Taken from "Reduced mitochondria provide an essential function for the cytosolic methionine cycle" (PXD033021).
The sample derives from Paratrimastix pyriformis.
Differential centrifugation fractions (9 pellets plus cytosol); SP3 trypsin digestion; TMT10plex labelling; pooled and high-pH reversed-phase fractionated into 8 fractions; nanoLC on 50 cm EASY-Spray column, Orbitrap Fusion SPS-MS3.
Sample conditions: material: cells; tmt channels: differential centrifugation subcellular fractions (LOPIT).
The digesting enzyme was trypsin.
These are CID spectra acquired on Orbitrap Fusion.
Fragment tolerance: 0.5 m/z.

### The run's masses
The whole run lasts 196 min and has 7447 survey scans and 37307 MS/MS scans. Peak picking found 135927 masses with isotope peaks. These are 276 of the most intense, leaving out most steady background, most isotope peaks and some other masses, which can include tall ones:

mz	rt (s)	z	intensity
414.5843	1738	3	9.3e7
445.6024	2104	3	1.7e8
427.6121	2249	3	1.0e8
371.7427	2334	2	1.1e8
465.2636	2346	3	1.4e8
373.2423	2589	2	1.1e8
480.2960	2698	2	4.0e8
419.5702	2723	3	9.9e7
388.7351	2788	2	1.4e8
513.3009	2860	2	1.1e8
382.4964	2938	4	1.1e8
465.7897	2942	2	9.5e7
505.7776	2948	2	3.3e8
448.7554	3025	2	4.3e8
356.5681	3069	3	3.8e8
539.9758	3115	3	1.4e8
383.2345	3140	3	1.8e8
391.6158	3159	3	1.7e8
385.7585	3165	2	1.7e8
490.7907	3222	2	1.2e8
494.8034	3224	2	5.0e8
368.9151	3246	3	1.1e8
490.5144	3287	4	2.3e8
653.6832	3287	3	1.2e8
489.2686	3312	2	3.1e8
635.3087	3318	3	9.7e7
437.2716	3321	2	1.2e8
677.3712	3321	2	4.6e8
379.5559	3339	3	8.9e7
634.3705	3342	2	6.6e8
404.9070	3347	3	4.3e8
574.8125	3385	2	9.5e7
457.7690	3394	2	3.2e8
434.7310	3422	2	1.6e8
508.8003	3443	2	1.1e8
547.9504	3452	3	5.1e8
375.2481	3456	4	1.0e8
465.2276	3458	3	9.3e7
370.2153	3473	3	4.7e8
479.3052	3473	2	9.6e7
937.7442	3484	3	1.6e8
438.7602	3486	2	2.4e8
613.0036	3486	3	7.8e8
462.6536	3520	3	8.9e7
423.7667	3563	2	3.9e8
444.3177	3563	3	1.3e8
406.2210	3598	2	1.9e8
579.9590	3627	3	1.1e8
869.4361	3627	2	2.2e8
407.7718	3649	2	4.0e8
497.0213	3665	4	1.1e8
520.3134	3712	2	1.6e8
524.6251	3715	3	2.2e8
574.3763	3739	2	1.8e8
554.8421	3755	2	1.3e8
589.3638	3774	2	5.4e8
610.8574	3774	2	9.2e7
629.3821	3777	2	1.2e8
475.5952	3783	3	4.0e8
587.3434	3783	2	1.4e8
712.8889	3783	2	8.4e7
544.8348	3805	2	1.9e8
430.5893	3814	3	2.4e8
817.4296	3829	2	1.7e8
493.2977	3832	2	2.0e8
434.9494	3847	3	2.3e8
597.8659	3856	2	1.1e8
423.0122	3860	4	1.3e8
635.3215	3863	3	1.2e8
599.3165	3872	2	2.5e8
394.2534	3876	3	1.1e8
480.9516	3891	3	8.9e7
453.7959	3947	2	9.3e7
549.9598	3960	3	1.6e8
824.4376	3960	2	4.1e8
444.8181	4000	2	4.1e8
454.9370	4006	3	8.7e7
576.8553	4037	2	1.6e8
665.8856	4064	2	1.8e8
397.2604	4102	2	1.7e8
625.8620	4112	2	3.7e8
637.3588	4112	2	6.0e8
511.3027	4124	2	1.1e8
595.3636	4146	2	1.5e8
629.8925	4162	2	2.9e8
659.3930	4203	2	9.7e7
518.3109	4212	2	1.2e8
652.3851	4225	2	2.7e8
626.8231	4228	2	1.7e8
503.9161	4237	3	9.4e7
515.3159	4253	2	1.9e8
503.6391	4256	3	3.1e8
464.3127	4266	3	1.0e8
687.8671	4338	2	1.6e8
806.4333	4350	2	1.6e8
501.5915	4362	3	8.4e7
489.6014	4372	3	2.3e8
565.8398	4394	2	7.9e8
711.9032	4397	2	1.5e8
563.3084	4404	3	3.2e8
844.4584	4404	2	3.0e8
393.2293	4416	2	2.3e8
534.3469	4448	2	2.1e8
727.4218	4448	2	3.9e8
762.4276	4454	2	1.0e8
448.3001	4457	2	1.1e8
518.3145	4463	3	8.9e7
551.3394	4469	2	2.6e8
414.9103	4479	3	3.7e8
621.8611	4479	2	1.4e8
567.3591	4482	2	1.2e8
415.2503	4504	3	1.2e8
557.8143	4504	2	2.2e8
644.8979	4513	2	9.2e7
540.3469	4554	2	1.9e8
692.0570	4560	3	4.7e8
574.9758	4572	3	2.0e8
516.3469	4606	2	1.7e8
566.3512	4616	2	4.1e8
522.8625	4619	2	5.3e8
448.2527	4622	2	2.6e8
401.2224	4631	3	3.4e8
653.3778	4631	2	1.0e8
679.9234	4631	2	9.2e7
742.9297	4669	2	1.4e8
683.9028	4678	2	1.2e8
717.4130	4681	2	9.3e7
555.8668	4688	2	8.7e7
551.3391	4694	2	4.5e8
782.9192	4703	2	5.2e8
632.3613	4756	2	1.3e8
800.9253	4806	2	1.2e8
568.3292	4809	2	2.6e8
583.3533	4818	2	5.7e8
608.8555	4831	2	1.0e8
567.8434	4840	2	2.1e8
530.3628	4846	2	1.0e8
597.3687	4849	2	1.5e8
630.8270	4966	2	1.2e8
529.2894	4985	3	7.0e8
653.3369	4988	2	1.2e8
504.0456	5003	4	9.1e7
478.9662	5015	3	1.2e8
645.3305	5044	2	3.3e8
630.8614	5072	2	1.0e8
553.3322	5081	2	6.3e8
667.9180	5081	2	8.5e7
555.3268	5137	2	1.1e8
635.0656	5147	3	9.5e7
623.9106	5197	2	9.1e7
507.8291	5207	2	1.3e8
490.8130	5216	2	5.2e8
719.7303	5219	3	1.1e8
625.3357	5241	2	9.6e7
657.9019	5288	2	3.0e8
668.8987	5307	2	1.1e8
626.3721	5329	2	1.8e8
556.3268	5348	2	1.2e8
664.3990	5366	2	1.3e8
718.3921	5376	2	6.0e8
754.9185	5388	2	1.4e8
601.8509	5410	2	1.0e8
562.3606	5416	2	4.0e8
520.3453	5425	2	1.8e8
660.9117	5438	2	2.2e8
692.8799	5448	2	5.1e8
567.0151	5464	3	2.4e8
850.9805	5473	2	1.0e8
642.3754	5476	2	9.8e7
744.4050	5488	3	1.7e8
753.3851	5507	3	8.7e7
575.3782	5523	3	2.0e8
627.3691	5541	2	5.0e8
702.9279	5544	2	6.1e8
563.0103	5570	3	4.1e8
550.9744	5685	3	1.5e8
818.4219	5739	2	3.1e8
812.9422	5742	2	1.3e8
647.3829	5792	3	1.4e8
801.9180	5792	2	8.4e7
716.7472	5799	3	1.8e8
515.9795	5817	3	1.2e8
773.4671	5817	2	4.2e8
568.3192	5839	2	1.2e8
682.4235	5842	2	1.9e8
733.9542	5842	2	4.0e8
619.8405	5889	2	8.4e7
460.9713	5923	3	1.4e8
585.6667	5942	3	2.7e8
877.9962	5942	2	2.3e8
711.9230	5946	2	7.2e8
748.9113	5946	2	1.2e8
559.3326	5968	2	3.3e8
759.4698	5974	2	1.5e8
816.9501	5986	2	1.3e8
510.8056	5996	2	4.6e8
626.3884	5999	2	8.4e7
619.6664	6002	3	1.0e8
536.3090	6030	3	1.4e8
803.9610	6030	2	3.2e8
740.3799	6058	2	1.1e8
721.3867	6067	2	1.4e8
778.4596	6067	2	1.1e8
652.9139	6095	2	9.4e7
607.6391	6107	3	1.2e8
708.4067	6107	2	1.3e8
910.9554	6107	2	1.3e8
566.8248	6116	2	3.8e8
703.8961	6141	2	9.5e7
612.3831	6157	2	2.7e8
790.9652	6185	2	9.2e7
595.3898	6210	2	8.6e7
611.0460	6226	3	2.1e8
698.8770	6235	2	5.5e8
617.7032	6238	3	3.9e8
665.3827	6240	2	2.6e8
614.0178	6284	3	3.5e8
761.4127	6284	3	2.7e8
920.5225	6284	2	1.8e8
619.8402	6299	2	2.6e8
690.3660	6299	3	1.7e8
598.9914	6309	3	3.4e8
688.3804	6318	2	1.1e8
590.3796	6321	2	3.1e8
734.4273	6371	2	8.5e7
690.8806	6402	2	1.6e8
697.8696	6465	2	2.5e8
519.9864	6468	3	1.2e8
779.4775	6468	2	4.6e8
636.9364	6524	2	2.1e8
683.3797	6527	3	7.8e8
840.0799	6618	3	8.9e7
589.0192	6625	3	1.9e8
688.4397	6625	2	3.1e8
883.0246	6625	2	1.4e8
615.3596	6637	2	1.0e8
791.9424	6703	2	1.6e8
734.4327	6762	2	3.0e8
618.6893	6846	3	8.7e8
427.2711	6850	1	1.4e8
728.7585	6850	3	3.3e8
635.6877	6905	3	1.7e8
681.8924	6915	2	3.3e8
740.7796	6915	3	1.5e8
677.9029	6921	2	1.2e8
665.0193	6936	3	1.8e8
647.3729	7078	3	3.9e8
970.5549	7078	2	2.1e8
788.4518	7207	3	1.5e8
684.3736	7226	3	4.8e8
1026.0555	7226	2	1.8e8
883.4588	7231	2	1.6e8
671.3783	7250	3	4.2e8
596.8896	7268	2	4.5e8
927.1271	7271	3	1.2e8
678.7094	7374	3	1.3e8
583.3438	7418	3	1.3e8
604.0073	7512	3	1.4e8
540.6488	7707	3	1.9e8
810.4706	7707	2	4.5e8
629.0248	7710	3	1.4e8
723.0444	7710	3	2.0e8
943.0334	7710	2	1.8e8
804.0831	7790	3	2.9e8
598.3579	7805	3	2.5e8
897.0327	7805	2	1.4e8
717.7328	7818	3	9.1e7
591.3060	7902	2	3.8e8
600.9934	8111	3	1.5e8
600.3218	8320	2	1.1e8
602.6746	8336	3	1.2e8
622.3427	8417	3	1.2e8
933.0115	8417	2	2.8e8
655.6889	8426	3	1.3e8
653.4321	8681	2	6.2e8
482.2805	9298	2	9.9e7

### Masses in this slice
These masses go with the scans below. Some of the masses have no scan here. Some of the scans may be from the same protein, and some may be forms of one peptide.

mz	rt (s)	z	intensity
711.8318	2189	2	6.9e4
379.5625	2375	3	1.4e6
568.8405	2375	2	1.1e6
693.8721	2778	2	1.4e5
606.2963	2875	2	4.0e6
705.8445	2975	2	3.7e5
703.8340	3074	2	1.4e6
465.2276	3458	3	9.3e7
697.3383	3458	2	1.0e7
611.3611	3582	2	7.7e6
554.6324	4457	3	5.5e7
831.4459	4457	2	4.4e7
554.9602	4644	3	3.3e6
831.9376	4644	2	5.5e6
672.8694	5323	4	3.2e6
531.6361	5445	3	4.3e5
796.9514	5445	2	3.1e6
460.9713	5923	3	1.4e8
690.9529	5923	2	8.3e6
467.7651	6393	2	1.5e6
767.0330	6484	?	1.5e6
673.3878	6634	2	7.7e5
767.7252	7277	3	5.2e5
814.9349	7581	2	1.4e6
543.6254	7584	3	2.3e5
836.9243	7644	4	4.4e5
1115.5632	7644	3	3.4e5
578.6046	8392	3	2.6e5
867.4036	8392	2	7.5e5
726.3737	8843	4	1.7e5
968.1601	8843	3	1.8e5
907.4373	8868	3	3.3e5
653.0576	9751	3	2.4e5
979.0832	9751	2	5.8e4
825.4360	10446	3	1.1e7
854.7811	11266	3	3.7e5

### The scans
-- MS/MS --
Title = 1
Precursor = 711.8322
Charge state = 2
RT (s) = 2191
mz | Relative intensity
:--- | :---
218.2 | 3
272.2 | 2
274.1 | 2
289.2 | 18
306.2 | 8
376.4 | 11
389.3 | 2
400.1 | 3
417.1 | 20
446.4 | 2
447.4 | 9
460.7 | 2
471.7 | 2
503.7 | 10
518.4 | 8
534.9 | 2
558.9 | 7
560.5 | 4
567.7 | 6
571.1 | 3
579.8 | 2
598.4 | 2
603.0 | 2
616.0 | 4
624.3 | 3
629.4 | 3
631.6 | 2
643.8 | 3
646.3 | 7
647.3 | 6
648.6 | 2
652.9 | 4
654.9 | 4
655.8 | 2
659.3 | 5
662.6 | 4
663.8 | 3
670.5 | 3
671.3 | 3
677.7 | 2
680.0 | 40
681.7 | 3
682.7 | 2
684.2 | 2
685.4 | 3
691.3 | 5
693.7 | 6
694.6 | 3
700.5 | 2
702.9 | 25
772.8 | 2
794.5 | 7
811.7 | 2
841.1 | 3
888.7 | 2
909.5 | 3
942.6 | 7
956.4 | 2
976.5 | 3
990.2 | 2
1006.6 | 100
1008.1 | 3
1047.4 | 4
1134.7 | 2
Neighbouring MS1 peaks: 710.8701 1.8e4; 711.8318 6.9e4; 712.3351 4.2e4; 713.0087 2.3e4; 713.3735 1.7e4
Rank 1: C[+57.0215]GAQPDM[+15.9949]EAAK[+229.1629] (almost certain, 99%)
From: Aconitate hydratase, mitochondrial (PAPYR_5378, A0ABQ8UQ67)
Fragment matches:
b2: 218.2
b3: 289.2
y1: 376.4
b4-NH3: 400.1
b4: 417.1
y2: 447.4
y7(2+): 503.7
y3: 518.4
p-H2O(2+): 702.9
y5: 794.5
y6: 909.5
b9: 976.5
y7: 1006.6
b10: 1047.4

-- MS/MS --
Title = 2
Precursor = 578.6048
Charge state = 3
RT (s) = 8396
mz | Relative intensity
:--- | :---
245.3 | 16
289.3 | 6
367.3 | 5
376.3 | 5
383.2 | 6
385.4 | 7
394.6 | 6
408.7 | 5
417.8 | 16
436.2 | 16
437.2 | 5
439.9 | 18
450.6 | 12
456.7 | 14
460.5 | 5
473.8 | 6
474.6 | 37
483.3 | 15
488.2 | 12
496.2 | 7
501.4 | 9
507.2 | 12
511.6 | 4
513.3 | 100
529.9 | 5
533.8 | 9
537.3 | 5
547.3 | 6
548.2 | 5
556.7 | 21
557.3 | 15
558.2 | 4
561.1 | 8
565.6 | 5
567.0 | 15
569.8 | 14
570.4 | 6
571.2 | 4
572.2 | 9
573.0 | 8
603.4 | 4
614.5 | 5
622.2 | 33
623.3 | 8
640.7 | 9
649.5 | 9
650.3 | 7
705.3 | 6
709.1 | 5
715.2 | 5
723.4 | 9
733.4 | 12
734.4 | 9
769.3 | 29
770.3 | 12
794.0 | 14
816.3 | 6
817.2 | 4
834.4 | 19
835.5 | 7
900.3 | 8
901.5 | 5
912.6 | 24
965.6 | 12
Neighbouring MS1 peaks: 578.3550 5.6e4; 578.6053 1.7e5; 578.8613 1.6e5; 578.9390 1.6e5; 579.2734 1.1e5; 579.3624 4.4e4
Rank 1: [+229.1629]-EMGWTMFDAFNR (almost certain, 99%)
From: alpha-1,2-Mannosidase (PAPYR_5169, A0ABQ8UKF1)
Fragment matches:
y2: 289.3
y6(2+): 385.4
b5(2+): 417.8
y3: 436.2
y3+i: 437.2
y7(2+): 450.6
b6-H2O(2+): 474.6
b6(2+): 483.3
y8(2+): 501.4
y4: 507.2
b3: 547.3
b7(2+): 556.7
y5: 622.2
y5+i: 623.3
b9-H2O(2+): 640.7
b10(2+): 723.4
b4: 733.4
y6: 769.3
y6+i: 770.3
b5: 834.4
b5+i: 835.5
y7: 900.3

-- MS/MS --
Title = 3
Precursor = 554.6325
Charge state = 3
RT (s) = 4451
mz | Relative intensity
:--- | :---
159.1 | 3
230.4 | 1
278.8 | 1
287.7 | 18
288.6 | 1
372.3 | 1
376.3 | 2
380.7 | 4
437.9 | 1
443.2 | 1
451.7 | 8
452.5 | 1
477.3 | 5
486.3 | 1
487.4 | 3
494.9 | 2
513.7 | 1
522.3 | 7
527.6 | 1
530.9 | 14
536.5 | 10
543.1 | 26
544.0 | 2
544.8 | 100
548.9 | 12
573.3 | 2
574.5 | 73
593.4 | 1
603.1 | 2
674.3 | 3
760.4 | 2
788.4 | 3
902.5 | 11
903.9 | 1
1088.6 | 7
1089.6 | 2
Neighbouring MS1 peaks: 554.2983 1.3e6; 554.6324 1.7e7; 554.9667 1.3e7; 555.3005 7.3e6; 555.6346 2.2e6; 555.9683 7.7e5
Rank 1: [+229.1629]-AAC[+57.0215]AANNWPTK[+229.1629] (almost certain, 99%)
From: Aconitate hydratase, mitochondrial (PAPYR_5378, A0ABQ8UQ67)
Fragment matches:
immonium W: 159.1
y3(2+): 287.7
y1: 376.3
y4(2+): 380.7
b7(2+): 451.7
y2: 477.3
b8(2+): 544.8
p-H2O(3+): 548.9
y3: 574.5
b5: 674.3
b6: 788.4
b7: 902.5
b8: 1088.6
b8+i: 1089.6

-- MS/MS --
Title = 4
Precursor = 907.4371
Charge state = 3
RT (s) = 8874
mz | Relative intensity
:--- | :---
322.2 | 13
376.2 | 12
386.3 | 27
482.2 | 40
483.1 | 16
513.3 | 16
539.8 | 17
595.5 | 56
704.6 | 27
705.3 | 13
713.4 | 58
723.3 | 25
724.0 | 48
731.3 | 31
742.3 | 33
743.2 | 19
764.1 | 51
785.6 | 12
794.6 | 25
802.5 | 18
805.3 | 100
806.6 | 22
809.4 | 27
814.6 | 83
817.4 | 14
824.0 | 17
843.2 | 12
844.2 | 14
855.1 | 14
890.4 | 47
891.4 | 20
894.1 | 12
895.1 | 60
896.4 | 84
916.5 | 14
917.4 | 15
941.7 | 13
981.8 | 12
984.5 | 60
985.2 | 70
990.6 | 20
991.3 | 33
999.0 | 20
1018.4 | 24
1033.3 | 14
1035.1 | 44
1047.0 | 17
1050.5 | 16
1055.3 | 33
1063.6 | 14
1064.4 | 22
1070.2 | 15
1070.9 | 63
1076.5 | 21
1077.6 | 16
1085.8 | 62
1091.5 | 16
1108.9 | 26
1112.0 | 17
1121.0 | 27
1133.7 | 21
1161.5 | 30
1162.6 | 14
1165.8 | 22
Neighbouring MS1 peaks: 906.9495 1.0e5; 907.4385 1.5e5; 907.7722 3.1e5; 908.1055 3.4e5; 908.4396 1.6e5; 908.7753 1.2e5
Rank 1: [+229.1629]-GILSMANC[+57.0215]GPNTNGSQFFLC[+57.0215]FR (almost certain, 99%)
From: peptidylprolyl isomerase (PAPYR_6944, A0ABQ8UJG5)
Fragment matches:
y2: 322.2
y3: 482.2
y3+i: 483.1
b3: 513.3
y4: 595.5
b12(2+): 723.3
b5: 731.3
y5: 742.3
y5+i: 743.2
y13(2+): 794.6
b6: 802.5
b7 or b16(2+): 916.5
b18(2+): 1063.6
b8: 1076.5
b8+i: 1077.6
b9: 1133.7
y9: 1161.5
y9+i: 1162.6

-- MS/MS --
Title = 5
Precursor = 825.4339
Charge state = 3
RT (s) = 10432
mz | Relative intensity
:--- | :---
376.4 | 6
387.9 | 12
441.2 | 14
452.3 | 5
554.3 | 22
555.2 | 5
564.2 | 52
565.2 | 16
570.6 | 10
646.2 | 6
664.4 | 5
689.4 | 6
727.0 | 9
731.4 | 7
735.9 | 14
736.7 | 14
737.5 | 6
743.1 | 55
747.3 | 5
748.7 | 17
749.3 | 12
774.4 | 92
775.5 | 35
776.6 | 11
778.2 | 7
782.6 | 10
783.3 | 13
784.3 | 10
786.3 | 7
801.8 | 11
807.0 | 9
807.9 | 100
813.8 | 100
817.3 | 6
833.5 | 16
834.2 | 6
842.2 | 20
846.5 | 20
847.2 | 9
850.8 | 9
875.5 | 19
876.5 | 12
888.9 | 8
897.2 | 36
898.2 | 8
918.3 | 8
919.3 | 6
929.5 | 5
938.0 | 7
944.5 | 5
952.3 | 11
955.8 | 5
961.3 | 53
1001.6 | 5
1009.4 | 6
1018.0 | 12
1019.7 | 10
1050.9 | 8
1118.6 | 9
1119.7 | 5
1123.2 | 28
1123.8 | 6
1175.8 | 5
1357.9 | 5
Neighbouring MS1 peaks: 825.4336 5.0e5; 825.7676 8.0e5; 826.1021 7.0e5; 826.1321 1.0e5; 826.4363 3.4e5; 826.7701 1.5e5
Rank 1: [+42.0106]-STPLLQTPLSLYDQTPLPYER (highly likely, 90%)
From: Aconitate hydratase, mitochondrial (PAPYR_5378, A0ABQ8UQ67)
Fragment matches:
y6(2+): 387.9
b4: 441.2
b5: 554.3
b5+i: 555.2
y4: 564.2
y4+i: 565.2
b6-H2O: 664.4
b13(2+): 736.7
y6: 774.4
y6+i: 775.5
b7: 783.3
y14(2+): 846.5
b15(2+): 850.8
y7: 875.5
y7+i: 876.5
y15(2+): 897.2
y16(2+): 961.3
y17(2+): 1018.0
y9: 1118.6
y9+i: 1119.7

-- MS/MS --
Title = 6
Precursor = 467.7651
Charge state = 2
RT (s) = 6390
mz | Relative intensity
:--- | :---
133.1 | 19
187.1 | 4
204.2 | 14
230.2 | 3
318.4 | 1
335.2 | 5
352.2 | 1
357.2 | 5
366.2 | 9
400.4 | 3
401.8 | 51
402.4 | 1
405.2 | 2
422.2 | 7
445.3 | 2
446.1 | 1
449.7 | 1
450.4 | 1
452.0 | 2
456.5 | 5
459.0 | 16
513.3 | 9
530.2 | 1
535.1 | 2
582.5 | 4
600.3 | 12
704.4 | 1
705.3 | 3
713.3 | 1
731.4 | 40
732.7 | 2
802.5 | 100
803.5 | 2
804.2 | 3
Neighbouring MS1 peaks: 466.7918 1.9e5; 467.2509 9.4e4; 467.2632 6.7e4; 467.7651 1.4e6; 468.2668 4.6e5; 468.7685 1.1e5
Relative to scan 4, this peptide measures about 1785.77 Da lighter. Recurring here: that scan's b3, b5 and b6.
Rank 1: [+229.1629]-GILSMAN (highly likely, 95%)
From: peptidylprolyl isomerase (PAPYR_6944, A0ABQ8UJG5)
Fragment matches:
y1: 133.1
y2-NH3: 187.1
y2: 204.2
y3: 335.2
b2: 400.4
y4: 422.2
p-H2O(2+): 459.0
b3: 513.3
b4-H2O: 582.5
b4: 600.3
b5: 731.4
b6: 802.5
b6+i: 803.5

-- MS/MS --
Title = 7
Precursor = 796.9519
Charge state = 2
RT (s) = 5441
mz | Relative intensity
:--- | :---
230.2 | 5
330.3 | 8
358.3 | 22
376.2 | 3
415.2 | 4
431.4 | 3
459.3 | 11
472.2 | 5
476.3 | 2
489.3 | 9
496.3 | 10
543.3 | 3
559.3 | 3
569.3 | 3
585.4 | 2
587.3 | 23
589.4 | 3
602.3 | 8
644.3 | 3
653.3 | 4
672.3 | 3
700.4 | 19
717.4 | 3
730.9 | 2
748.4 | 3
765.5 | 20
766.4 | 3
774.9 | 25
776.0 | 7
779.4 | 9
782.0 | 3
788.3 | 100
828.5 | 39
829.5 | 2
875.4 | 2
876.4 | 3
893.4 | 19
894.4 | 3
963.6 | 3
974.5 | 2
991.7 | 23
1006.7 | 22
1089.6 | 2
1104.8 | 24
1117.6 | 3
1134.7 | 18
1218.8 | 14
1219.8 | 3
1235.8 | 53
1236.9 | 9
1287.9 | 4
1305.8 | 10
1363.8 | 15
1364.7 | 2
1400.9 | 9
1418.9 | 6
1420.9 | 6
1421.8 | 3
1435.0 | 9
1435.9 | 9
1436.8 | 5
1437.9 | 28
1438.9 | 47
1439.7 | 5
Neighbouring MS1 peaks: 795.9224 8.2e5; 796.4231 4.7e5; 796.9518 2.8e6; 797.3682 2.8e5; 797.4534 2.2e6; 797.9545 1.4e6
Rank 1: [+229.1629]-QTQLQYLNSIR (almost certain, 99%)
From: U3 small nucleolar RNA-associated protein 11 (PAPYR_10212, A0ABQ8UAC1)
Fragment matches:
a1: 330.3
b1: 358.3
a2: 431.4
b2: 459.3
y4-NH3: 472.2
y4: 489.3
b3-H2O: 569.3
y5-NH3: 585.4
b3: 587.3
y5: 602.3
b4: 700.4
y6-NH3: 748.4
y6: 765.5
y6+i: 766.4
p-H2O(2+): 788.3
b5: 828.5
b5+i: 829.5
y7-H2O: 875.4
y7-NH3: 876.4
y7: 893.4
y7+i: 894.4
a6: 963.6
b6-NH3: 974.5
b6: 991.7
y8: 1006.7
b7: 1104.8
y9-NH3: 1117.6
y9: 1134.7
b8: 1218.8
b8+i: 1219.8
y10: 1235.8
y10+i: 1236.9
b9-H2O: 1287.9
b9: 1305.8
b10-H2O: 1400.9
b10: 1418.9

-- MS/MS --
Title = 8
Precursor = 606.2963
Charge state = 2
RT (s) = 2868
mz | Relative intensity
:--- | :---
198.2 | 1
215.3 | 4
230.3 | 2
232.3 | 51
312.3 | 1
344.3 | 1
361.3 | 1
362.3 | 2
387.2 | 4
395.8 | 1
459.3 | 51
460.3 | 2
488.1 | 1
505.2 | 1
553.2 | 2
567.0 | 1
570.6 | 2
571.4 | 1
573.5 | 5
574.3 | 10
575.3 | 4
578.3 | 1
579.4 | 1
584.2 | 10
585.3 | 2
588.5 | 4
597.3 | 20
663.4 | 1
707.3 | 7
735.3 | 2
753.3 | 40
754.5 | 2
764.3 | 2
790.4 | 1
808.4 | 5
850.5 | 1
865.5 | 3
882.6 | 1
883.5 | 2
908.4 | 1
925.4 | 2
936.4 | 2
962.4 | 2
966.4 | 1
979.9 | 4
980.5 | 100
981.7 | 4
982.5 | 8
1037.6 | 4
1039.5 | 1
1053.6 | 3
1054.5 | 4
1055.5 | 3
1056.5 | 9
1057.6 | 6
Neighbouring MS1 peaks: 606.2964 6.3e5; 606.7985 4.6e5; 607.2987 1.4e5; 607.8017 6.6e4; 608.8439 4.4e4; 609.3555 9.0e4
Rank 1: [+229.1629]-GGDFTTGDGR (almost certain, 99%)
From: peptidylprolyl isomerase (PAPYR_6944, A0ABQ8UJG5)
Fragment matches:
y2-NH3: 215.3
y2: 232.3
y4-NH3: 387.2
b3: 459.3
b3+i: 460.3
p-H2O(2+): 597.3
b5: 707.3
y7: 753.3
y7+i: 754.5
b6: 808.4
b7: 865.5
b8: 980.5
b8+i: 981.7
b9: 1037.6

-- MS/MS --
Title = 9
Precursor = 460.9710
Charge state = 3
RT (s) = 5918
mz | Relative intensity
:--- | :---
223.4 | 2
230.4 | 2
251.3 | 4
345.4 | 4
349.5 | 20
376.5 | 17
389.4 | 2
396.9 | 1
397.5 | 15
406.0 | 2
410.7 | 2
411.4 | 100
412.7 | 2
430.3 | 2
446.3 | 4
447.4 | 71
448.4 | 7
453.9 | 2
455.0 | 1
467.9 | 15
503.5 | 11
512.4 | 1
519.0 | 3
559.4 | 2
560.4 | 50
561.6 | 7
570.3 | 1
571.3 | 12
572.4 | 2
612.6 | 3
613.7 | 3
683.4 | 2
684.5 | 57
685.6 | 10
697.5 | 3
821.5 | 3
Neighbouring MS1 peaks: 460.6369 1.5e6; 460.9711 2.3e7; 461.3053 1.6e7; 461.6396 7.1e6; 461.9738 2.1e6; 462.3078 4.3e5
Rank 1: [+229.1629]-DLILHLAK[+229.1629] (almost certain, 99%)
From: Aconitate hydratase, mitochondrial (PAPYR_5378, A0ABQ8UQ67)
Fragment matches:
b1: 345.4
y4(2+): 349.5
y1: 376.5
y5-NH3(2+): 397.5
y5(2+): 406.0
b5(2+): 411.4
y2: 447.4
y2+i: 448.4
b6(2+): 467.9
b7(2+): 503.5
y7(2+): 519.0
y3: 560.4
y3+i: 561.6
b3: 571.3
b3+i: 572.4
b4: 684.5
b4+i: 685.6
y4: 697.5
b5: 821.5

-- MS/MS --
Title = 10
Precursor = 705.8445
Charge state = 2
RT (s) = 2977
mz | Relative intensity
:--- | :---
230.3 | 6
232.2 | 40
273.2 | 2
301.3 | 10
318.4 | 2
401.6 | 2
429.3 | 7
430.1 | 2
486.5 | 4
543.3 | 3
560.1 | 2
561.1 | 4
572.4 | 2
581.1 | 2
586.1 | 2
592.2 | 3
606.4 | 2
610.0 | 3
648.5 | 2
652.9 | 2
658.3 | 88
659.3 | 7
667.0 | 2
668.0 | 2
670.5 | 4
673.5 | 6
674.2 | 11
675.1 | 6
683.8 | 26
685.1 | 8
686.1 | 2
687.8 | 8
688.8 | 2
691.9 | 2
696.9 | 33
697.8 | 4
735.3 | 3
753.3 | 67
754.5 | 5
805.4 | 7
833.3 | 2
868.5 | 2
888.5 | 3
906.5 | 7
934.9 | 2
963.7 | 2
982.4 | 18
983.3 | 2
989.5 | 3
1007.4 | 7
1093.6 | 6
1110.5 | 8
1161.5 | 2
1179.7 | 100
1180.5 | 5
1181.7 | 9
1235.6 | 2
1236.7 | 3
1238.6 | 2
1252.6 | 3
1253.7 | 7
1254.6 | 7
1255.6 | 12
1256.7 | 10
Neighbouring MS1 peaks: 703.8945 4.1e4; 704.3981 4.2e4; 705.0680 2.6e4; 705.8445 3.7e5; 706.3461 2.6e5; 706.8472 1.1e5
Compared with scan 8, the neutral mass is about 199.10 Da heavier. The peaks in common include scan 8's y2 and y7. Moved by the same mass: that scan's b3 to 658.3 (b5 here), b5 to 906.5 (b7 here), b6 to 1007.4 (b8 here), b8 to 1179.7 (b10 here), b9 to 1236.7 (b11 here).
Rank 1: [+229.1629]-AQGGDFTTGDGR (almost certain, 99%)
From: peptidylprolyl isomerase (PAPYR_6944, A0ABQ8UJG5)
Fragment matches:
y2: 232.2
a1: 273.2
b1: 301.3
b2: 429.3
b2+i: 430.1
b4: 543.3
b5: 658.3
b5+i: 659.3
p-H2O(2+): 696.9
y7-H2O: 735.3
y7: 753.3
b6: 805.4
b7-H2O: 888.5
b7: 906.5
y10: 982.4
y10+i: 983.3
b8-H2O: 989.5
b8: 1007.4
y11: 1110.5
b10-H2O: 1161.5
b10: 1179.7
b10+i: 1180.5
b11: 1236.7

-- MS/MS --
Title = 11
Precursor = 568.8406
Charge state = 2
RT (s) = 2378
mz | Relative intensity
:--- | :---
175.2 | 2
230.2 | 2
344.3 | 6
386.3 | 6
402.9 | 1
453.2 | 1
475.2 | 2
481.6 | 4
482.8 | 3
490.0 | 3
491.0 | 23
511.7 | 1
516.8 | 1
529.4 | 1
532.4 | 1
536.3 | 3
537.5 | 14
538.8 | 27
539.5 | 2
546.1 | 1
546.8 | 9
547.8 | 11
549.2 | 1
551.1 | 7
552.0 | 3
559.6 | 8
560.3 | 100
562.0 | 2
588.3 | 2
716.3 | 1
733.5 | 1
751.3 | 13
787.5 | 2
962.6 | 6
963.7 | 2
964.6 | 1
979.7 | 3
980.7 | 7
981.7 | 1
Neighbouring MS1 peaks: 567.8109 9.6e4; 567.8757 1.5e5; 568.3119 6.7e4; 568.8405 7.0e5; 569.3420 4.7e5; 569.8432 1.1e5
Rank 1: [+229.1629]-RYLAATGR (highly likely, 95%)
From: Aconitate hydratase, mitochondrial (PAPYR_5378, A0ABQ8UQ67)
Fragment matches:
y1: 175.2
b1: 386.3
p-H2O(2+): 560.3
y7: 751.3
b7: 962.6
b7+i: 963.7

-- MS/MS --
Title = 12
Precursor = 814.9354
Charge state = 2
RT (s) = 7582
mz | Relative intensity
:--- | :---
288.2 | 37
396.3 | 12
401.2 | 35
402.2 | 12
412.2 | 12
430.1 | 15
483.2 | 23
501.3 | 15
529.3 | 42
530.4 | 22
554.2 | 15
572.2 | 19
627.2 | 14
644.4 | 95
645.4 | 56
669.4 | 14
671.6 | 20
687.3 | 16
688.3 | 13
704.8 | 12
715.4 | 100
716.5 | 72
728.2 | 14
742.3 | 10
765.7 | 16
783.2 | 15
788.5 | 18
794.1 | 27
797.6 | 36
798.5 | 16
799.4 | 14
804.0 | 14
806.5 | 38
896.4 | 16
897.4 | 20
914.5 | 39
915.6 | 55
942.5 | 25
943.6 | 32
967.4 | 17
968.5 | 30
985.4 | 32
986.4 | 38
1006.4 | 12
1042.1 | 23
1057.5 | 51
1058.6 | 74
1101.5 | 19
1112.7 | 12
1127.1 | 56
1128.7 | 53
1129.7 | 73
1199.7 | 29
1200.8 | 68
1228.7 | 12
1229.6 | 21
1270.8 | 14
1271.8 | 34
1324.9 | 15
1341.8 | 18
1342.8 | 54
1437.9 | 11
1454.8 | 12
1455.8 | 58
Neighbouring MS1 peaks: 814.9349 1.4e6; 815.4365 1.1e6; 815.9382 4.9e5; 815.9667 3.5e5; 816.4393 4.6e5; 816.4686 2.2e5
Rank 1: SSIAAAADQVADQLLR (almost certain, 99%)
From: Aconitate hydratase, mitochondrial (PAPYR_5378, A0ABQ8UQ67)
Fragment matches:
y2: 288.2
y3: 401.2
b5-H2O: 412.2
b5: 430.1
b6-H2O: 483.2
b6: 501.3
y4 or y9(2+): 529.3
b7: 572.2
y5: 644.4
b8-H2O: 669.4
y13(2+): 671.6
b8: 687.3
y6: 715.4
y14(2+): 728.2
b10-H2O: 896.4
b10-NH3: 897.4
b10: 914.5
y8: 942.5
b11-H2O: 967.4
b11: 985.4
y9: 1057.5
y10: 1128.7
y11: 1199.7
b13: 1228.7
y12: 1270.8
y13 or b14: 1341.8
y14: 1454.8

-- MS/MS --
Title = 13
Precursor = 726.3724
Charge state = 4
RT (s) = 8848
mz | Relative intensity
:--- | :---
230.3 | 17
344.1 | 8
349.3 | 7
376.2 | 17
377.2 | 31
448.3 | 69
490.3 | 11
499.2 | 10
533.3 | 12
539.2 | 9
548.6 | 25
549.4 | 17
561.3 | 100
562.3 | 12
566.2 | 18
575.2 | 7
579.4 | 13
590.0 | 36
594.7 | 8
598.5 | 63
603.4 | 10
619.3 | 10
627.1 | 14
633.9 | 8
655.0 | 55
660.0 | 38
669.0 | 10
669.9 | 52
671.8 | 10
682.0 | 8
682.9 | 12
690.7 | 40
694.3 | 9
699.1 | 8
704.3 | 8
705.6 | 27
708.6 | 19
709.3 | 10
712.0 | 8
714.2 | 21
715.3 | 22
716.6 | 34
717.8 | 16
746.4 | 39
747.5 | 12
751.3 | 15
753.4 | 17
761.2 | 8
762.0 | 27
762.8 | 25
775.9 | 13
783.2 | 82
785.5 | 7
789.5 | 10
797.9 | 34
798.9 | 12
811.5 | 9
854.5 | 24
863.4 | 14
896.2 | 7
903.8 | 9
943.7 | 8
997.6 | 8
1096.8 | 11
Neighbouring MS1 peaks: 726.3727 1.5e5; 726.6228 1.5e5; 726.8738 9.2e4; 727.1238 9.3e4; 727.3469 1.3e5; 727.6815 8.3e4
Rank 1: [+229.1629]-EFTEFGGVVLANAC[+57.0215]GPC[+57.0215]IGQW[+3.9949]K[+229.1629] (highly likely, 90%)
From: Aconitate hydratase, mitochondrial (PAPYR_5378, A0ABQ8UQ67)
Fragment matches:
y1: 376.2
y7(2+): 561.3
y2: 566.2
a3: 579.4
y8(2+): 590.0
b9(2+): 598.5
b10(2+): 655.0
y9(2+): 669.9
b11(2+): 690.7
y3: 694.3
y10(2+): 705.6
y4: 751.3
b13(2+): 783.2
y12(2+): 797.9
y13(2+): 854.5
y14(2+): 903.8
b7: 997.6

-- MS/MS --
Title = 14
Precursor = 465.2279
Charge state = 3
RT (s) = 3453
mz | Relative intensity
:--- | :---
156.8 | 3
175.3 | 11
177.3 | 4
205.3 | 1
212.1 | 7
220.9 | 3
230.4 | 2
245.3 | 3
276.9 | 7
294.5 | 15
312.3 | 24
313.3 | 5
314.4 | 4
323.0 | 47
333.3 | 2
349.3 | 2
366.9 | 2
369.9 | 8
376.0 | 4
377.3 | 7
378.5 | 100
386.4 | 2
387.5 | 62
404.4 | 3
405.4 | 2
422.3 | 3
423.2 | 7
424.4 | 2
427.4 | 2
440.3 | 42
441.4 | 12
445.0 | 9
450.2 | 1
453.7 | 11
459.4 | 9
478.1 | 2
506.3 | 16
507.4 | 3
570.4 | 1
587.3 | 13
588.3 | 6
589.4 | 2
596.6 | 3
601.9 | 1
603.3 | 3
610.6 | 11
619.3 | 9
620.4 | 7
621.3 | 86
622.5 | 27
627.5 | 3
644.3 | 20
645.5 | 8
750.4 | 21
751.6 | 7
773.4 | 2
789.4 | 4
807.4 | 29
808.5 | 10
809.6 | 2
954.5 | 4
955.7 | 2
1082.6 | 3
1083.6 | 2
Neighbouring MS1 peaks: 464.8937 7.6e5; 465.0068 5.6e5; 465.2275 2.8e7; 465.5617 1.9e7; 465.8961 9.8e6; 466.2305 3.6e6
Rank 1: [+229.1629]-FEDEGFQHR (almost certain, 99%)
From: peptidylprolyl isomerase (PAPYR_6944, A0ABQ8UJG5)
Fragment matches:
y2(2+): 156.8
y1: 175.3
y3(2+): 220.9
y4(2+): 294.5
y2: 312.3
y5(2+): 323.0
b1: 377.3
y6-H2O(2+): 378.5
y6(2+): 387.5
b5(2+): 404.4
y3-H2O: 422.3
y3-NH3: 423.2
y3-NH3+i: 424.4
y3: 440.3
y3+i: 441.4
y7(2+): 445.0
p-H2O(3+): 459.4
b2: 506.3
b2+i: 507.4
y4: 587.3
y4+i: 588.3
b3-H2O: 603.3
b8(2+): 610.6
b3: 621.3
b3+i: 622.5
y5: 644.3
y5+i: 645.5
b4: 750.4
y6: 773.4
b5-H2O: 789.4
b5: 807.4
b5+i: 808.5
b6: 954.5
b6+i: 955.7
b7: 1082.6
b7+i: 1083.6

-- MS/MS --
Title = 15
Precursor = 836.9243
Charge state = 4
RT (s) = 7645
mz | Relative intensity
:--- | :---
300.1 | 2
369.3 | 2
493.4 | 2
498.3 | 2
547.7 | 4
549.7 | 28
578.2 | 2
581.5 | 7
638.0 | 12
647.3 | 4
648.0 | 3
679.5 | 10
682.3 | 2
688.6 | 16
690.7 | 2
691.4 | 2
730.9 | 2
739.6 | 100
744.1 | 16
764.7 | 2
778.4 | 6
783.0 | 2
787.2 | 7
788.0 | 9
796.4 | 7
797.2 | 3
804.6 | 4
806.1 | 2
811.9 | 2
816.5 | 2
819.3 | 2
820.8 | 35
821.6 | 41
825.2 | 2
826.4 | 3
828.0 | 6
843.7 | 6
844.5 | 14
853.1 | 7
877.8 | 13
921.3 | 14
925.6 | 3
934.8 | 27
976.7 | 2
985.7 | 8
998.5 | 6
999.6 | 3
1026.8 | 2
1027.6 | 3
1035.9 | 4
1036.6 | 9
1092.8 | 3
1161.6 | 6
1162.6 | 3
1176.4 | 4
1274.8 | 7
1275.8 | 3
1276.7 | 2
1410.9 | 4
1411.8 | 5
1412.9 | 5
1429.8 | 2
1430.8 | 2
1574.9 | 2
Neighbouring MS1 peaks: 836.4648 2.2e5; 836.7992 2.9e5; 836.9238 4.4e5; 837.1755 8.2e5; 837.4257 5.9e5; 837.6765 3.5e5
Rank 1: [+229.1629]-YGQTFGDYLTESLYPSPK[+229.1629]PEDEPRP (almost certain, 99%)
From: Cullin N-terminal domain-containing protein (PAPYR_2820, A0ABQ8UTB6)
Fragment matches:
y3: 369.3
y4: 498.3
b3: 578.2
b9(2+): 638.0
b4: 679.5
b10(2+): 688.6
y11(2+): 739.6
b12(2+): 796.4
y12(2+): 820.8
b5: 826.4
b13(2+): 853.1
y13(2+): 877.8
y14(2+): 921.3
b14-H2O(2+): 925.6
b14(2+): 934.8
y15-H2O(2+): 976.7
y15(2+): 985.7
b7: 998.5
b7+i: 999.6
y17(2+): 1092.8
b8: 1161.6
b8+i: 1162.6
b9: 1274.8

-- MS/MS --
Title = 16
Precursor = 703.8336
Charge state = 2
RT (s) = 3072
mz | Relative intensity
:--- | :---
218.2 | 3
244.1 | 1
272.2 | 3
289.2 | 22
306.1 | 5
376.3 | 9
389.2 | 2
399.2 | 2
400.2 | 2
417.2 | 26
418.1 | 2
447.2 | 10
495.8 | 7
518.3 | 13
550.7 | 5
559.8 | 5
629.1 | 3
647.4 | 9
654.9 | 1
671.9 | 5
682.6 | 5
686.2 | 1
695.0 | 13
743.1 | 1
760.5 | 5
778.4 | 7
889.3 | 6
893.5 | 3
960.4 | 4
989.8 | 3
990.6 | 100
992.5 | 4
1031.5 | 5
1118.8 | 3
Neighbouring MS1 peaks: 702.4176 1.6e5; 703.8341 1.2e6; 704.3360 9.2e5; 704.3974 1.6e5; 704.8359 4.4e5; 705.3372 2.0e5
Against scan 1, the neutral mass is about 16.00 Da lighter. The peaks in common include that scan's b2, b3, b4, y1, y2 and y3. Moved by the same mass: scan 1's b9 to 960.4, b10 to 1031.5, y5 to 778.4, y6 to 893.5, y7 to 990.6.
Rank 1: C[+57.0215]GAQPDMEAAK[+229.1629] (almost certain, 99%)
From: Aconitate hydratase, mitochondrial (PAPYR_5378, A0ABQ8UQ67)
Fragment matches:
b2: 218.2
b3-NH3: 272.2
b3: 289.2
y1: 376.3
b4-H2O: 399.2
b4: 417.2
b4+i: 418.1
y2: 447.2
y7(2+): 495.8
y3: 518.3
y8(2+): 559.8
b6: 629.1
y4: 647.4
p-H2O(2+): 695.0
y5: 778.4
b8: 889.3
y6: 893.5
b9: 960.4
y7: 990.6
b10: 1031.5
y8: 1118.8

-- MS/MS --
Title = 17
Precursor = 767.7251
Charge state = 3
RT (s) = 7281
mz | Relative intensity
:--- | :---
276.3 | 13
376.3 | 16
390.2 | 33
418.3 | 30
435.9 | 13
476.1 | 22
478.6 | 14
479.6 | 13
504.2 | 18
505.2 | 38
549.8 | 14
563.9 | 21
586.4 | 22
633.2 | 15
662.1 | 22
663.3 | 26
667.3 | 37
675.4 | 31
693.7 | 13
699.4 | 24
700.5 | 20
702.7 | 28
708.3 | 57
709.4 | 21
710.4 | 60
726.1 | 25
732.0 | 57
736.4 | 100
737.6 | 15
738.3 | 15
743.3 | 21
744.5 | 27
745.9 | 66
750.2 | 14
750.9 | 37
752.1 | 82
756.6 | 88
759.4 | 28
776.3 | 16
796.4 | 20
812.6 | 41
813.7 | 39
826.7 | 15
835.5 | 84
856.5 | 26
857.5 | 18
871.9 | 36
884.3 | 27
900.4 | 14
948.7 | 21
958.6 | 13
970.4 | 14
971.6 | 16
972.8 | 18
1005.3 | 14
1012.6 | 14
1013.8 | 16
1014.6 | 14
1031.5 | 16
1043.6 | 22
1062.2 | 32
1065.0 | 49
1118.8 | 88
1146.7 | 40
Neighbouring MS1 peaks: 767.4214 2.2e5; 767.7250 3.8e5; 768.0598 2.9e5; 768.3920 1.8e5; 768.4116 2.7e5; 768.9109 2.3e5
Rank 1: [+229.1629]-LSVGLIGSC[+57.0215]TNSSYEDLTR (highly likely, 90%)
From: Aconitate hydratase, mitochondrial (PAPYR_5378, A0ABQ8UQ67)
Fragment matches:
y2: 276.3
y4: 504.2
b4: 586.4
y5: 633.2
b5: 699.4
b13-H2O(2+): 744.5
y6: 796.4
b6: 812.6
y8: 970.4
b17(2+): 1013.8

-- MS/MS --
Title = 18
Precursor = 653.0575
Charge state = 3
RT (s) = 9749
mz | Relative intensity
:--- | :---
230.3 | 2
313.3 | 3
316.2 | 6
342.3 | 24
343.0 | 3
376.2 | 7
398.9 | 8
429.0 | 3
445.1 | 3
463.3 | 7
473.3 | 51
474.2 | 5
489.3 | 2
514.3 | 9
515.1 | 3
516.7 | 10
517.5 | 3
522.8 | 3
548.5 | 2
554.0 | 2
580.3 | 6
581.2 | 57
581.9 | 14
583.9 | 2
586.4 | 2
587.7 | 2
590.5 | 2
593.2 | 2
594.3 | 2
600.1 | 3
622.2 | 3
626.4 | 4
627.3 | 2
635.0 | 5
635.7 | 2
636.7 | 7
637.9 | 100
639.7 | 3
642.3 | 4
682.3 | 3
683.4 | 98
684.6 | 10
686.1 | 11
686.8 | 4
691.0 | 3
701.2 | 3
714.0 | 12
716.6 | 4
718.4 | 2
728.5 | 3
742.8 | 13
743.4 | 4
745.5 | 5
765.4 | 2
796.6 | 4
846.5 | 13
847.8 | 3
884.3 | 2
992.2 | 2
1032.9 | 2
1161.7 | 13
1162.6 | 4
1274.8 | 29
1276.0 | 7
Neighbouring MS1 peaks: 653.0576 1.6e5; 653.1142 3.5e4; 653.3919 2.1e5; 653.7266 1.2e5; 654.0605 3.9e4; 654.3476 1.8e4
Rank 1: [+229.1629]-VLAGFEWELPLPK[+229.1629] (almost certain, 99%)
From: Aconitate hydratase, mitochondrial (PAPYR_5378, A0ABQ8UQ67)
Fragment matches:
y4(2+): 342.3
y1: 376.2
y6(2+): 463.3
y2: 473.3
y2+i: 474.2
b7(2+): 516.7
b8(2+): 581.2
y3: 586.4
b9(2+): 637.9
y4: 683.4
y10-H2O(2+): 714.0
b11(2+): 742.8
y5: 796.6
b6: 846.5
b8: 1161.7
b8+i: 1162.6
b9: 1274.8
b9+i: 1276.0

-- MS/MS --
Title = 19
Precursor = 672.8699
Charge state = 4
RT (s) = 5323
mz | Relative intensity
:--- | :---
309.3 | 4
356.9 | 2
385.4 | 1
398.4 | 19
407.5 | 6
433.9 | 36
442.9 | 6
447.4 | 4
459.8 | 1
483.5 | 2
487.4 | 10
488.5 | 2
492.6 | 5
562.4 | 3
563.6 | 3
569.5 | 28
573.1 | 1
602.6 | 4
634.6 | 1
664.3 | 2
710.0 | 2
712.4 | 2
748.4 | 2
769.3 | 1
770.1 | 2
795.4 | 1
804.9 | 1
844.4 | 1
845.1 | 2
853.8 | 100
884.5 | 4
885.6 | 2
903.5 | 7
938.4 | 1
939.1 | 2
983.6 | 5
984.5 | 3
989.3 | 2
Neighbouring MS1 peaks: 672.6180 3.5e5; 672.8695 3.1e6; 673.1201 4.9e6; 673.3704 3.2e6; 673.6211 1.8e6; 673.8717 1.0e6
Rank 1: [+229.1629]-SGLPQTAVPATVHC[+57.0215]DHLIDAK[+229.1629] (almost certain, 99%)
From: Aconitate hydratase, mitochondrial (PAPYR_5378, A0ABQ8UQ67)
Fragment matches:
b6-H2O(2+): 398.4
b7-H2O(2+): 433.9
b7(2+): 442.9
y2: 447.4
b3: 487.4
b3+i: 488.5
y3: 562.4
y13(3+): 569.5
y14(3+): 602.6
y13(2+): 853.8
b7: 884.5
b7+i: 885.6
b8: 983.6
b8+i: 984.5

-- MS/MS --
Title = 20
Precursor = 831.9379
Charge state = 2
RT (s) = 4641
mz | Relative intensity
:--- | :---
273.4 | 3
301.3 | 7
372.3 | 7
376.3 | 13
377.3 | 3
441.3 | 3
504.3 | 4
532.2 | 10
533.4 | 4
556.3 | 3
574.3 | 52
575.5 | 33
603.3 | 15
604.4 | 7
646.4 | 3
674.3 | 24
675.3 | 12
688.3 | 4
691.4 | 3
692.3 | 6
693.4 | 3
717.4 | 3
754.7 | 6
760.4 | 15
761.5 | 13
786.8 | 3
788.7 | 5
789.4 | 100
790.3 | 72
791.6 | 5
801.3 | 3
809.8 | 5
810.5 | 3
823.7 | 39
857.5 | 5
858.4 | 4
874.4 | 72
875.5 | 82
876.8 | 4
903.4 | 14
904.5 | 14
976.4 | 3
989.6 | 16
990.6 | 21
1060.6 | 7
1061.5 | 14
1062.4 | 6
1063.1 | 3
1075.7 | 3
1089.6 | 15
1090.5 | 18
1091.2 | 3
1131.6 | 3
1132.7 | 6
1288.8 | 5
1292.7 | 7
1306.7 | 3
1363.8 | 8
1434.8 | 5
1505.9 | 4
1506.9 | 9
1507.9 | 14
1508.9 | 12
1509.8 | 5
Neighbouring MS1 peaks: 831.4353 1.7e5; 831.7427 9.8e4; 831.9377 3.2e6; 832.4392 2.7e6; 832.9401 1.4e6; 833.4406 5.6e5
Against scan 3, this peptide measures about 0.99 Da heavier. Shared peaks include that scan's b5, y1 and y3.
Rank 1: [+229.1629]-AAC[+57.0215]AAN[+0.9840]NWPTK[+229.1629] (highly likely, 95%) or [+229.1629]-AAC[+57.0215]AANN[+0.9840]WPTK[+229.1629] (less likely, 5%)
Too few site-determining ions to place the modification firmly.
From: Aconitate hydratase, mitochondrial (PAPYR_5378, A0ABQ8UQ67)
Fragment matches, assuming the first:
b1: 301.3
b2: 372.3
y1: 376.3
y1+i: 377.3
a3: 504.3
b3: 532.2
b3+i: 533.4
y3-H2O: 556.3
y3: 574.3
b4: 603.3
b4+i: 604.4
b5: 674.3
b5+i: 675.3
y4: 760.4
b6: 789.4
y5-NH3: 857.5
y5: 874.4
b7: 903.4
y6: 989.6
y7: 1060.6
a8: 1061.5
b8: 1089.6
y8: 1131.6

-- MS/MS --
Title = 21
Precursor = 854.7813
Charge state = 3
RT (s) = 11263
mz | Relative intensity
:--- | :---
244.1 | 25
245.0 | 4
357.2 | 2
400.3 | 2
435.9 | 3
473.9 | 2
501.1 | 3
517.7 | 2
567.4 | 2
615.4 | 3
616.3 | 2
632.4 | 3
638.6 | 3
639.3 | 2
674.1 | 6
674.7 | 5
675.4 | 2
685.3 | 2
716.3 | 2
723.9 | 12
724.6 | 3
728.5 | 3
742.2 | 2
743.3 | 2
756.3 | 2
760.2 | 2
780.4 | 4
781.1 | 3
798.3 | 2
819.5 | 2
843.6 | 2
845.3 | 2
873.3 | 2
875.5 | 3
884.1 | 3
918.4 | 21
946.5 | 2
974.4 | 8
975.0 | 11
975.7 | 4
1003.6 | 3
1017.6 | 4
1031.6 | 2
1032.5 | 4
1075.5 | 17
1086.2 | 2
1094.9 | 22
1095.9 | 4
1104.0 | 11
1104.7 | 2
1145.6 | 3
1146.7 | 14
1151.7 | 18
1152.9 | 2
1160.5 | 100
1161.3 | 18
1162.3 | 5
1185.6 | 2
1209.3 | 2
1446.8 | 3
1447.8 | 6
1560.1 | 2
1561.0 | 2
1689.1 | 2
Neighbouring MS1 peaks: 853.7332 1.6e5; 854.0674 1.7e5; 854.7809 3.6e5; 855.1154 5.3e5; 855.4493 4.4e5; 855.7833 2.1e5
Rank 1: [+229.1629]-VAMQDATAQMAVLQFINSGLPQ (highly likely, 90%)
From: Aconitate hydratase, mitochondrial (PAPYR_5378, A0ABQ8UQ67)
Fragment matches:
y2: 244.1
y3: 357.2
y6: 615.4
b12(2+): 723.9
y7: 728.5
b13(2+): 780.4
y8: 875.5
b15(2+): 918.4
b16(2+): 975.0
y9: 1003.6
b8: 1017.6
b17(2+): 1031.6
b18(2+): 1075.5
b19-H2O(2+): 1094.9
b19(2+): 1104.0
b9: 1145.6
b20(2+): 1160.5
b12: 1446.8

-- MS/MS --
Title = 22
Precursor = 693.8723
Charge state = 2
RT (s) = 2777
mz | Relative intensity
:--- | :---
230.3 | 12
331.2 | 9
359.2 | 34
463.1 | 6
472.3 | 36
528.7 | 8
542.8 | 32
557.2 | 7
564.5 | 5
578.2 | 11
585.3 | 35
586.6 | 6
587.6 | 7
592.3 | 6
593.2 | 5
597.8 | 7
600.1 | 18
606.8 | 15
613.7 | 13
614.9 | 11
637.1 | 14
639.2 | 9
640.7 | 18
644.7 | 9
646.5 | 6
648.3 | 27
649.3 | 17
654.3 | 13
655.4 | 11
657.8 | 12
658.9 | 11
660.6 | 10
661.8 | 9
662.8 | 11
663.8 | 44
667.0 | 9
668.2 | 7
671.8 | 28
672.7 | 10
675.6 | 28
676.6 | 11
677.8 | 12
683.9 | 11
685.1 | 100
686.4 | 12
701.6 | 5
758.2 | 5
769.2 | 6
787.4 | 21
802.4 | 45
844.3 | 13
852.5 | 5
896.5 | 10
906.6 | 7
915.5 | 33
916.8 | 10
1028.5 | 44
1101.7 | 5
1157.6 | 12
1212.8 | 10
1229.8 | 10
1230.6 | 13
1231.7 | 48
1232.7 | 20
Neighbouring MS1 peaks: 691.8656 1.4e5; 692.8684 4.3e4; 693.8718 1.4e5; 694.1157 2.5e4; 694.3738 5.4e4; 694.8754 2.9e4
Rank 1: [+229.1629]-ELLTTHC[+57.0215]QR (almost certain, 99%)
From: Cullin N-terminal domain-containing protein (PAPYR_2820, A0ABQ8UTB6)
Fragment matches:
a1: 331.2
b1: 359.2
y3: 463.1
b2: 472.3
b7(2+): 542.8
b3: 585.3
b8(2+): 606.8
p-H2O(2+): 685.1
b4: 686.4
b5: 787.4
y6: 802.4
b6-H2O: 906.6
y7: 915.5
y8: 1028.5

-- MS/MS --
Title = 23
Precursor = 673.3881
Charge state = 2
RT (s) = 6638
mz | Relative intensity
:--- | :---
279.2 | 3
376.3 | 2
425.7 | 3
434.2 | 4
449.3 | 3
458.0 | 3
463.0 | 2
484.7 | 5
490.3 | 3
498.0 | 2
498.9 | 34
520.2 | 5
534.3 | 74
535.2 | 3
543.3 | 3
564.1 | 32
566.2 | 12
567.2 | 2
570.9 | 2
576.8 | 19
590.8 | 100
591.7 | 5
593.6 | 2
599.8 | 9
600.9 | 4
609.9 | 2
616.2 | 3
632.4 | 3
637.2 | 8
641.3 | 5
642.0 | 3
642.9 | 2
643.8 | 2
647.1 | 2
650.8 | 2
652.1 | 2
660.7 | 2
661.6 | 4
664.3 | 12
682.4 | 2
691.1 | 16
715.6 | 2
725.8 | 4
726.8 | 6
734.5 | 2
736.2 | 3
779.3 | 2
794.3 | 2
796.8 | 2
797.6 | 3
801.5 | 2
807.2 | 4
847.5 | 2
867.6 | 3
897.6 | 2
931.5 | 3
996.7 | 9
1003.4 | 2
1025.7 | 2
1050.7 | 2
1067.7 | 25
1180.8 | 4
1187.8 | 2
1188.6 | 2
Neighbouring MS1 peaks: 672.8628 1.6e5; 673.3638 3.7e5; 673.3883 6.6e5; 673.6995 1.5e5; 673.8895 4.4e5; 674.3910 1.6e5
Rank 1: [+229.1629]-LRPEAAEALF (almost certain, 99%)
From: alpha-1,2-Mannosidase (PAPYR_5169, A0ABQ8UKF1)
Fragment matches:
y2: 279.2
b7(2+): 498.9
b8(2+): 534.3
b9(2+): 590.8
p-H2O(2+): 664.3
y8: 847.5
b6: 867.6
b7: 996.7
b8-NH3: 1050.7
b8: 1067.7
b9: 1180.8

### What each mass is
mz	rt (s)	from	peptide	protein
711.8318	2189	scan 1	C[+57.0215]GAQPDM[+15.9949]EAAK[+229.1629]	Aconitate hydratase, mitochondrial (A0ABQ8UQ67)
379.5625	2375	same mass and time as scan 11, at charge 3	[+229.1629]-RYLAATGR	Aconitate hydratase, mitochondrial (A0ABQ8UQ67)
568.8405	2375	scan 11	[+229.1629]-RYLAATGR	Aconitate hydratase, mitochondrial (A0ABQ8UQ67)
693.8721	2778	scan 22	[+229.1629]-ELLTTHC[+57.0215]QR	Cullin N-terminal domain-containing protein (A0ABQ8UTB6)
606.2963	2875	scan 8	[+229.1629]-GGDFTTGDGR	peptidylprolyl isomerase (A0ABQ8UJG5)
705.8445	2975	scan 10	[+229.1629]-AQGGDFTTGDGR	peptidylprolyl isomerase (A0ABQ8UJG5)
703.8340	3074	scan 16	C[+57.0215]GAQPDMEAAK[+229.1629]	Aconitate hydratase, mitochondrial (A0ABQ8UQ67)
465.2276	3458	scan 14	[+229.1629]-FEDEGFQHR	peptidylprolyl isomerase (A0ABQ8UJG5)
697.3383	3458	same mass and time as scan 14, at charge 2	[+229.1629]-FEDEGFQHR	peptidylprolyl isomerase (A0ABQ8UJG5)
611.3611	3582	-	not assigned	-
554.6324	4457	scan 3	[+229.1629]-AAC[+57.0215]AANNWPTK[+229.1629]	Aconitate hydratase, mitochondrial (A0ABQ8UQ67)
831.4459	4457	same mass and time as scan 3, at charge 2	[+229.1629]-AAC[+57.0215]AANNWPTK[+229.1629]	Aconitate hydratase, mitochondrial (A0ABQ8UQ67)
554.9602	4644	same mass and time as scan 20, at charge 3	[+229.1629]-AAC[+57.0215]AAN[+0.9840]NWPTK[+229.1629] (site uncertain)	Aconitate hydratase, mitochondrial (A0ABQ8UQ67)
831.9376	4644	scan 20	[+229.1629]-AAC[+57.0215]AAN[+0.9840]NWPTK[+229.1629] (site uncertain)	Aconitate hydratase, mitochondrial (A0ABQ8UQ67)
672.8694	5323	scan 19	[+229.1629]-SGLPQTAVPATVHC[+57.0215]DHLIDAK[+229.1629]	Aconitate hydratase, mitochondrial (A0ABQ8UQ67)
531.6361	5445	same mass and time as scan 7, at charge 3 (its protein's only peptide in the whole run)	[+229.1629]-QTQLQYLNSIR	U3 small nucleolar RNA-associated protein 11 (A0ABQ8UAC1) (rests on one peptide)
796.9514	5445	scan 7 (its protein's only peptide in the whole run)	[+229.1629]-QTQLQYLNSIR	U3 small nucleolar RNA-associated protein 11 (A0ABQ8UAC1) (rests on one peptide)
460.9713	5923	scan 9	[+229.1629]-DLILHLAK[+229.1629]	Aconitate hydratase, mitochondrial (A0ABQ8UQ67)
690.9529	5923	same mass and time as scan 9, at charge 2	[+229.1629]-DLILHLAK[+229.1629]	Aconitate hydratase, mitochondrial (A0ABQ8UQ67)
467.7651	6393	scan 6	[+229.1629]-GILSMAN	peptidylprolyl isomerase (A0ABQ8UJG5)
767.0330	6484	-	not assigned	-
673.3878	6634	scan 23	[+229.1629]-LRPEAAEALF	alpha-1,2-Mannosidase (A0ABQ8UKF1)
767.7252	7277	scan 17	[+229.1629]-LSVGLIGSC[+57.0215]TNSSYEDLTR	Aconitate hydratase, mitochondrial (A0ABQ8UQ67)
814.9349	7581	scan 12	SSIAAAADQVADQLLR	Aconitate hydratase, mitochondrial (A0ABQ8UQ67)
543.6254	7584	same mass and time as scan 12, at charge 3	SSIAAAADQVADQLLR	Aconitate hydratase, mitochondrial (A0ABQ8UQ67)
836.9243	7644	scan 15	[+229.1629]-YGQTFGDYLTESLYPSPK[+229.1629]PEDEPRP	Cullin N-terminal domain-containing protein (A0ABQ8UTB6)
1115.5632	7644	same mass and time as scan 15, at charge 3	[+229.1629]-YGQTFGDYLTESLYPSPK[+229.1629]PEDEPRP	Cullin N-terminal domain-containing protein (A0ABQ8UTB6)
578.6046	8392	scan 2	[+229.1629]-EMGWTMFDAFNR	alpha-1,2-Mannosidase (A0ABQ8UKF1)
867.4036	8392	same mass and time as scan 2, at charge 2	[+229.1629]-EMGWTMFDAFNR	alpha-1,2-Mannosidase (A0ABQ8UKF1)
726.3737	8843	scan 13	[+229.1629]-EFTEFGGVVLANAC[+57.0215]GPC[+57.0215]IGQW[+3.9949]K[+229.1629]	Aconitate hydratase, mitochondrial (A0ABQ8UQ67)
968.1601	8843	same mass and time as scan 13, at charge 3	[+229.1629]-EFTEFGGVVLANAC[+57.0215]GPC[+57.0215]IGQW[+3.9949]K[+229.1629]	Aconitate hydratase, mitochondrial (A0ABQ8UQ67)
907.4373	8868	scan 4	[+229.1629]-GILSMANC[+57.0215]GPNTNGSQFFLC[+57.0215]FR	peptidylprolyl isomerase (A0ABQ8UJG5)
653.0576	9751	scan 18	[+229.1629]-VLAGFEWELPLPK[+229.1629]	Aconitate hydratase, mitochondrial (A0ABQ8UQ67)
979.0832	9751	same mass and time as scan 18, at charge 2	[+229.1629]-VLAGFEWELPLPK[+229.1629]	Aconitate hydratase, mitochondrial (A0ABQ8UQ67)
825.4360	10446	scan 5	[+42.0106]-STPLLQTPLSLYDQTPLPYER	Aconitate hydratase, mitochondrial (A0ABQ8UQ67)
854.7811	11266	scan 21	[+229.1629]-VAMQDATAQMAVLQFINSGLPQ	Aconitate hydratase, mitochondrial (A0ABQ8UQ67)

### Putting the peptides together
- Scans 1, 3, 5, 9, 11, 12, 13, 16, 17, 18, 19, 20 and 21: 11 peptides of Aconitate hydratase, mitochondrial (PAPYR_5378, A0ABQ8UQ67). These scans cover residues 2-22, 71-119, 194-206, 224-231, 283-306, 345-374 and 415-436 of its 780 residues.
- Scans 2 and 23: 2 peptides of alpha-1,2-Mannosidase (PAPYR_5169, A0ABQ8UKF1). These scans cover residues 134-143 and 156-167 of its 236 residues.
- Scans 4, 6, 8, 10 and 14: 5 peptides of peptidylprolyl isomerase (PAPYR_6944, A0ABQ8UJG5). These scans cover residues 69-80, 90-98 and 103-124 of its 489 residues.
- Scans 15 and 22: 2 peptides of Cullin N-terminal domain-containing protein (PAPYR_2820, A0ABQ8UTB6). These scans cover residues 63-71 and 178-202 of its 202 residues.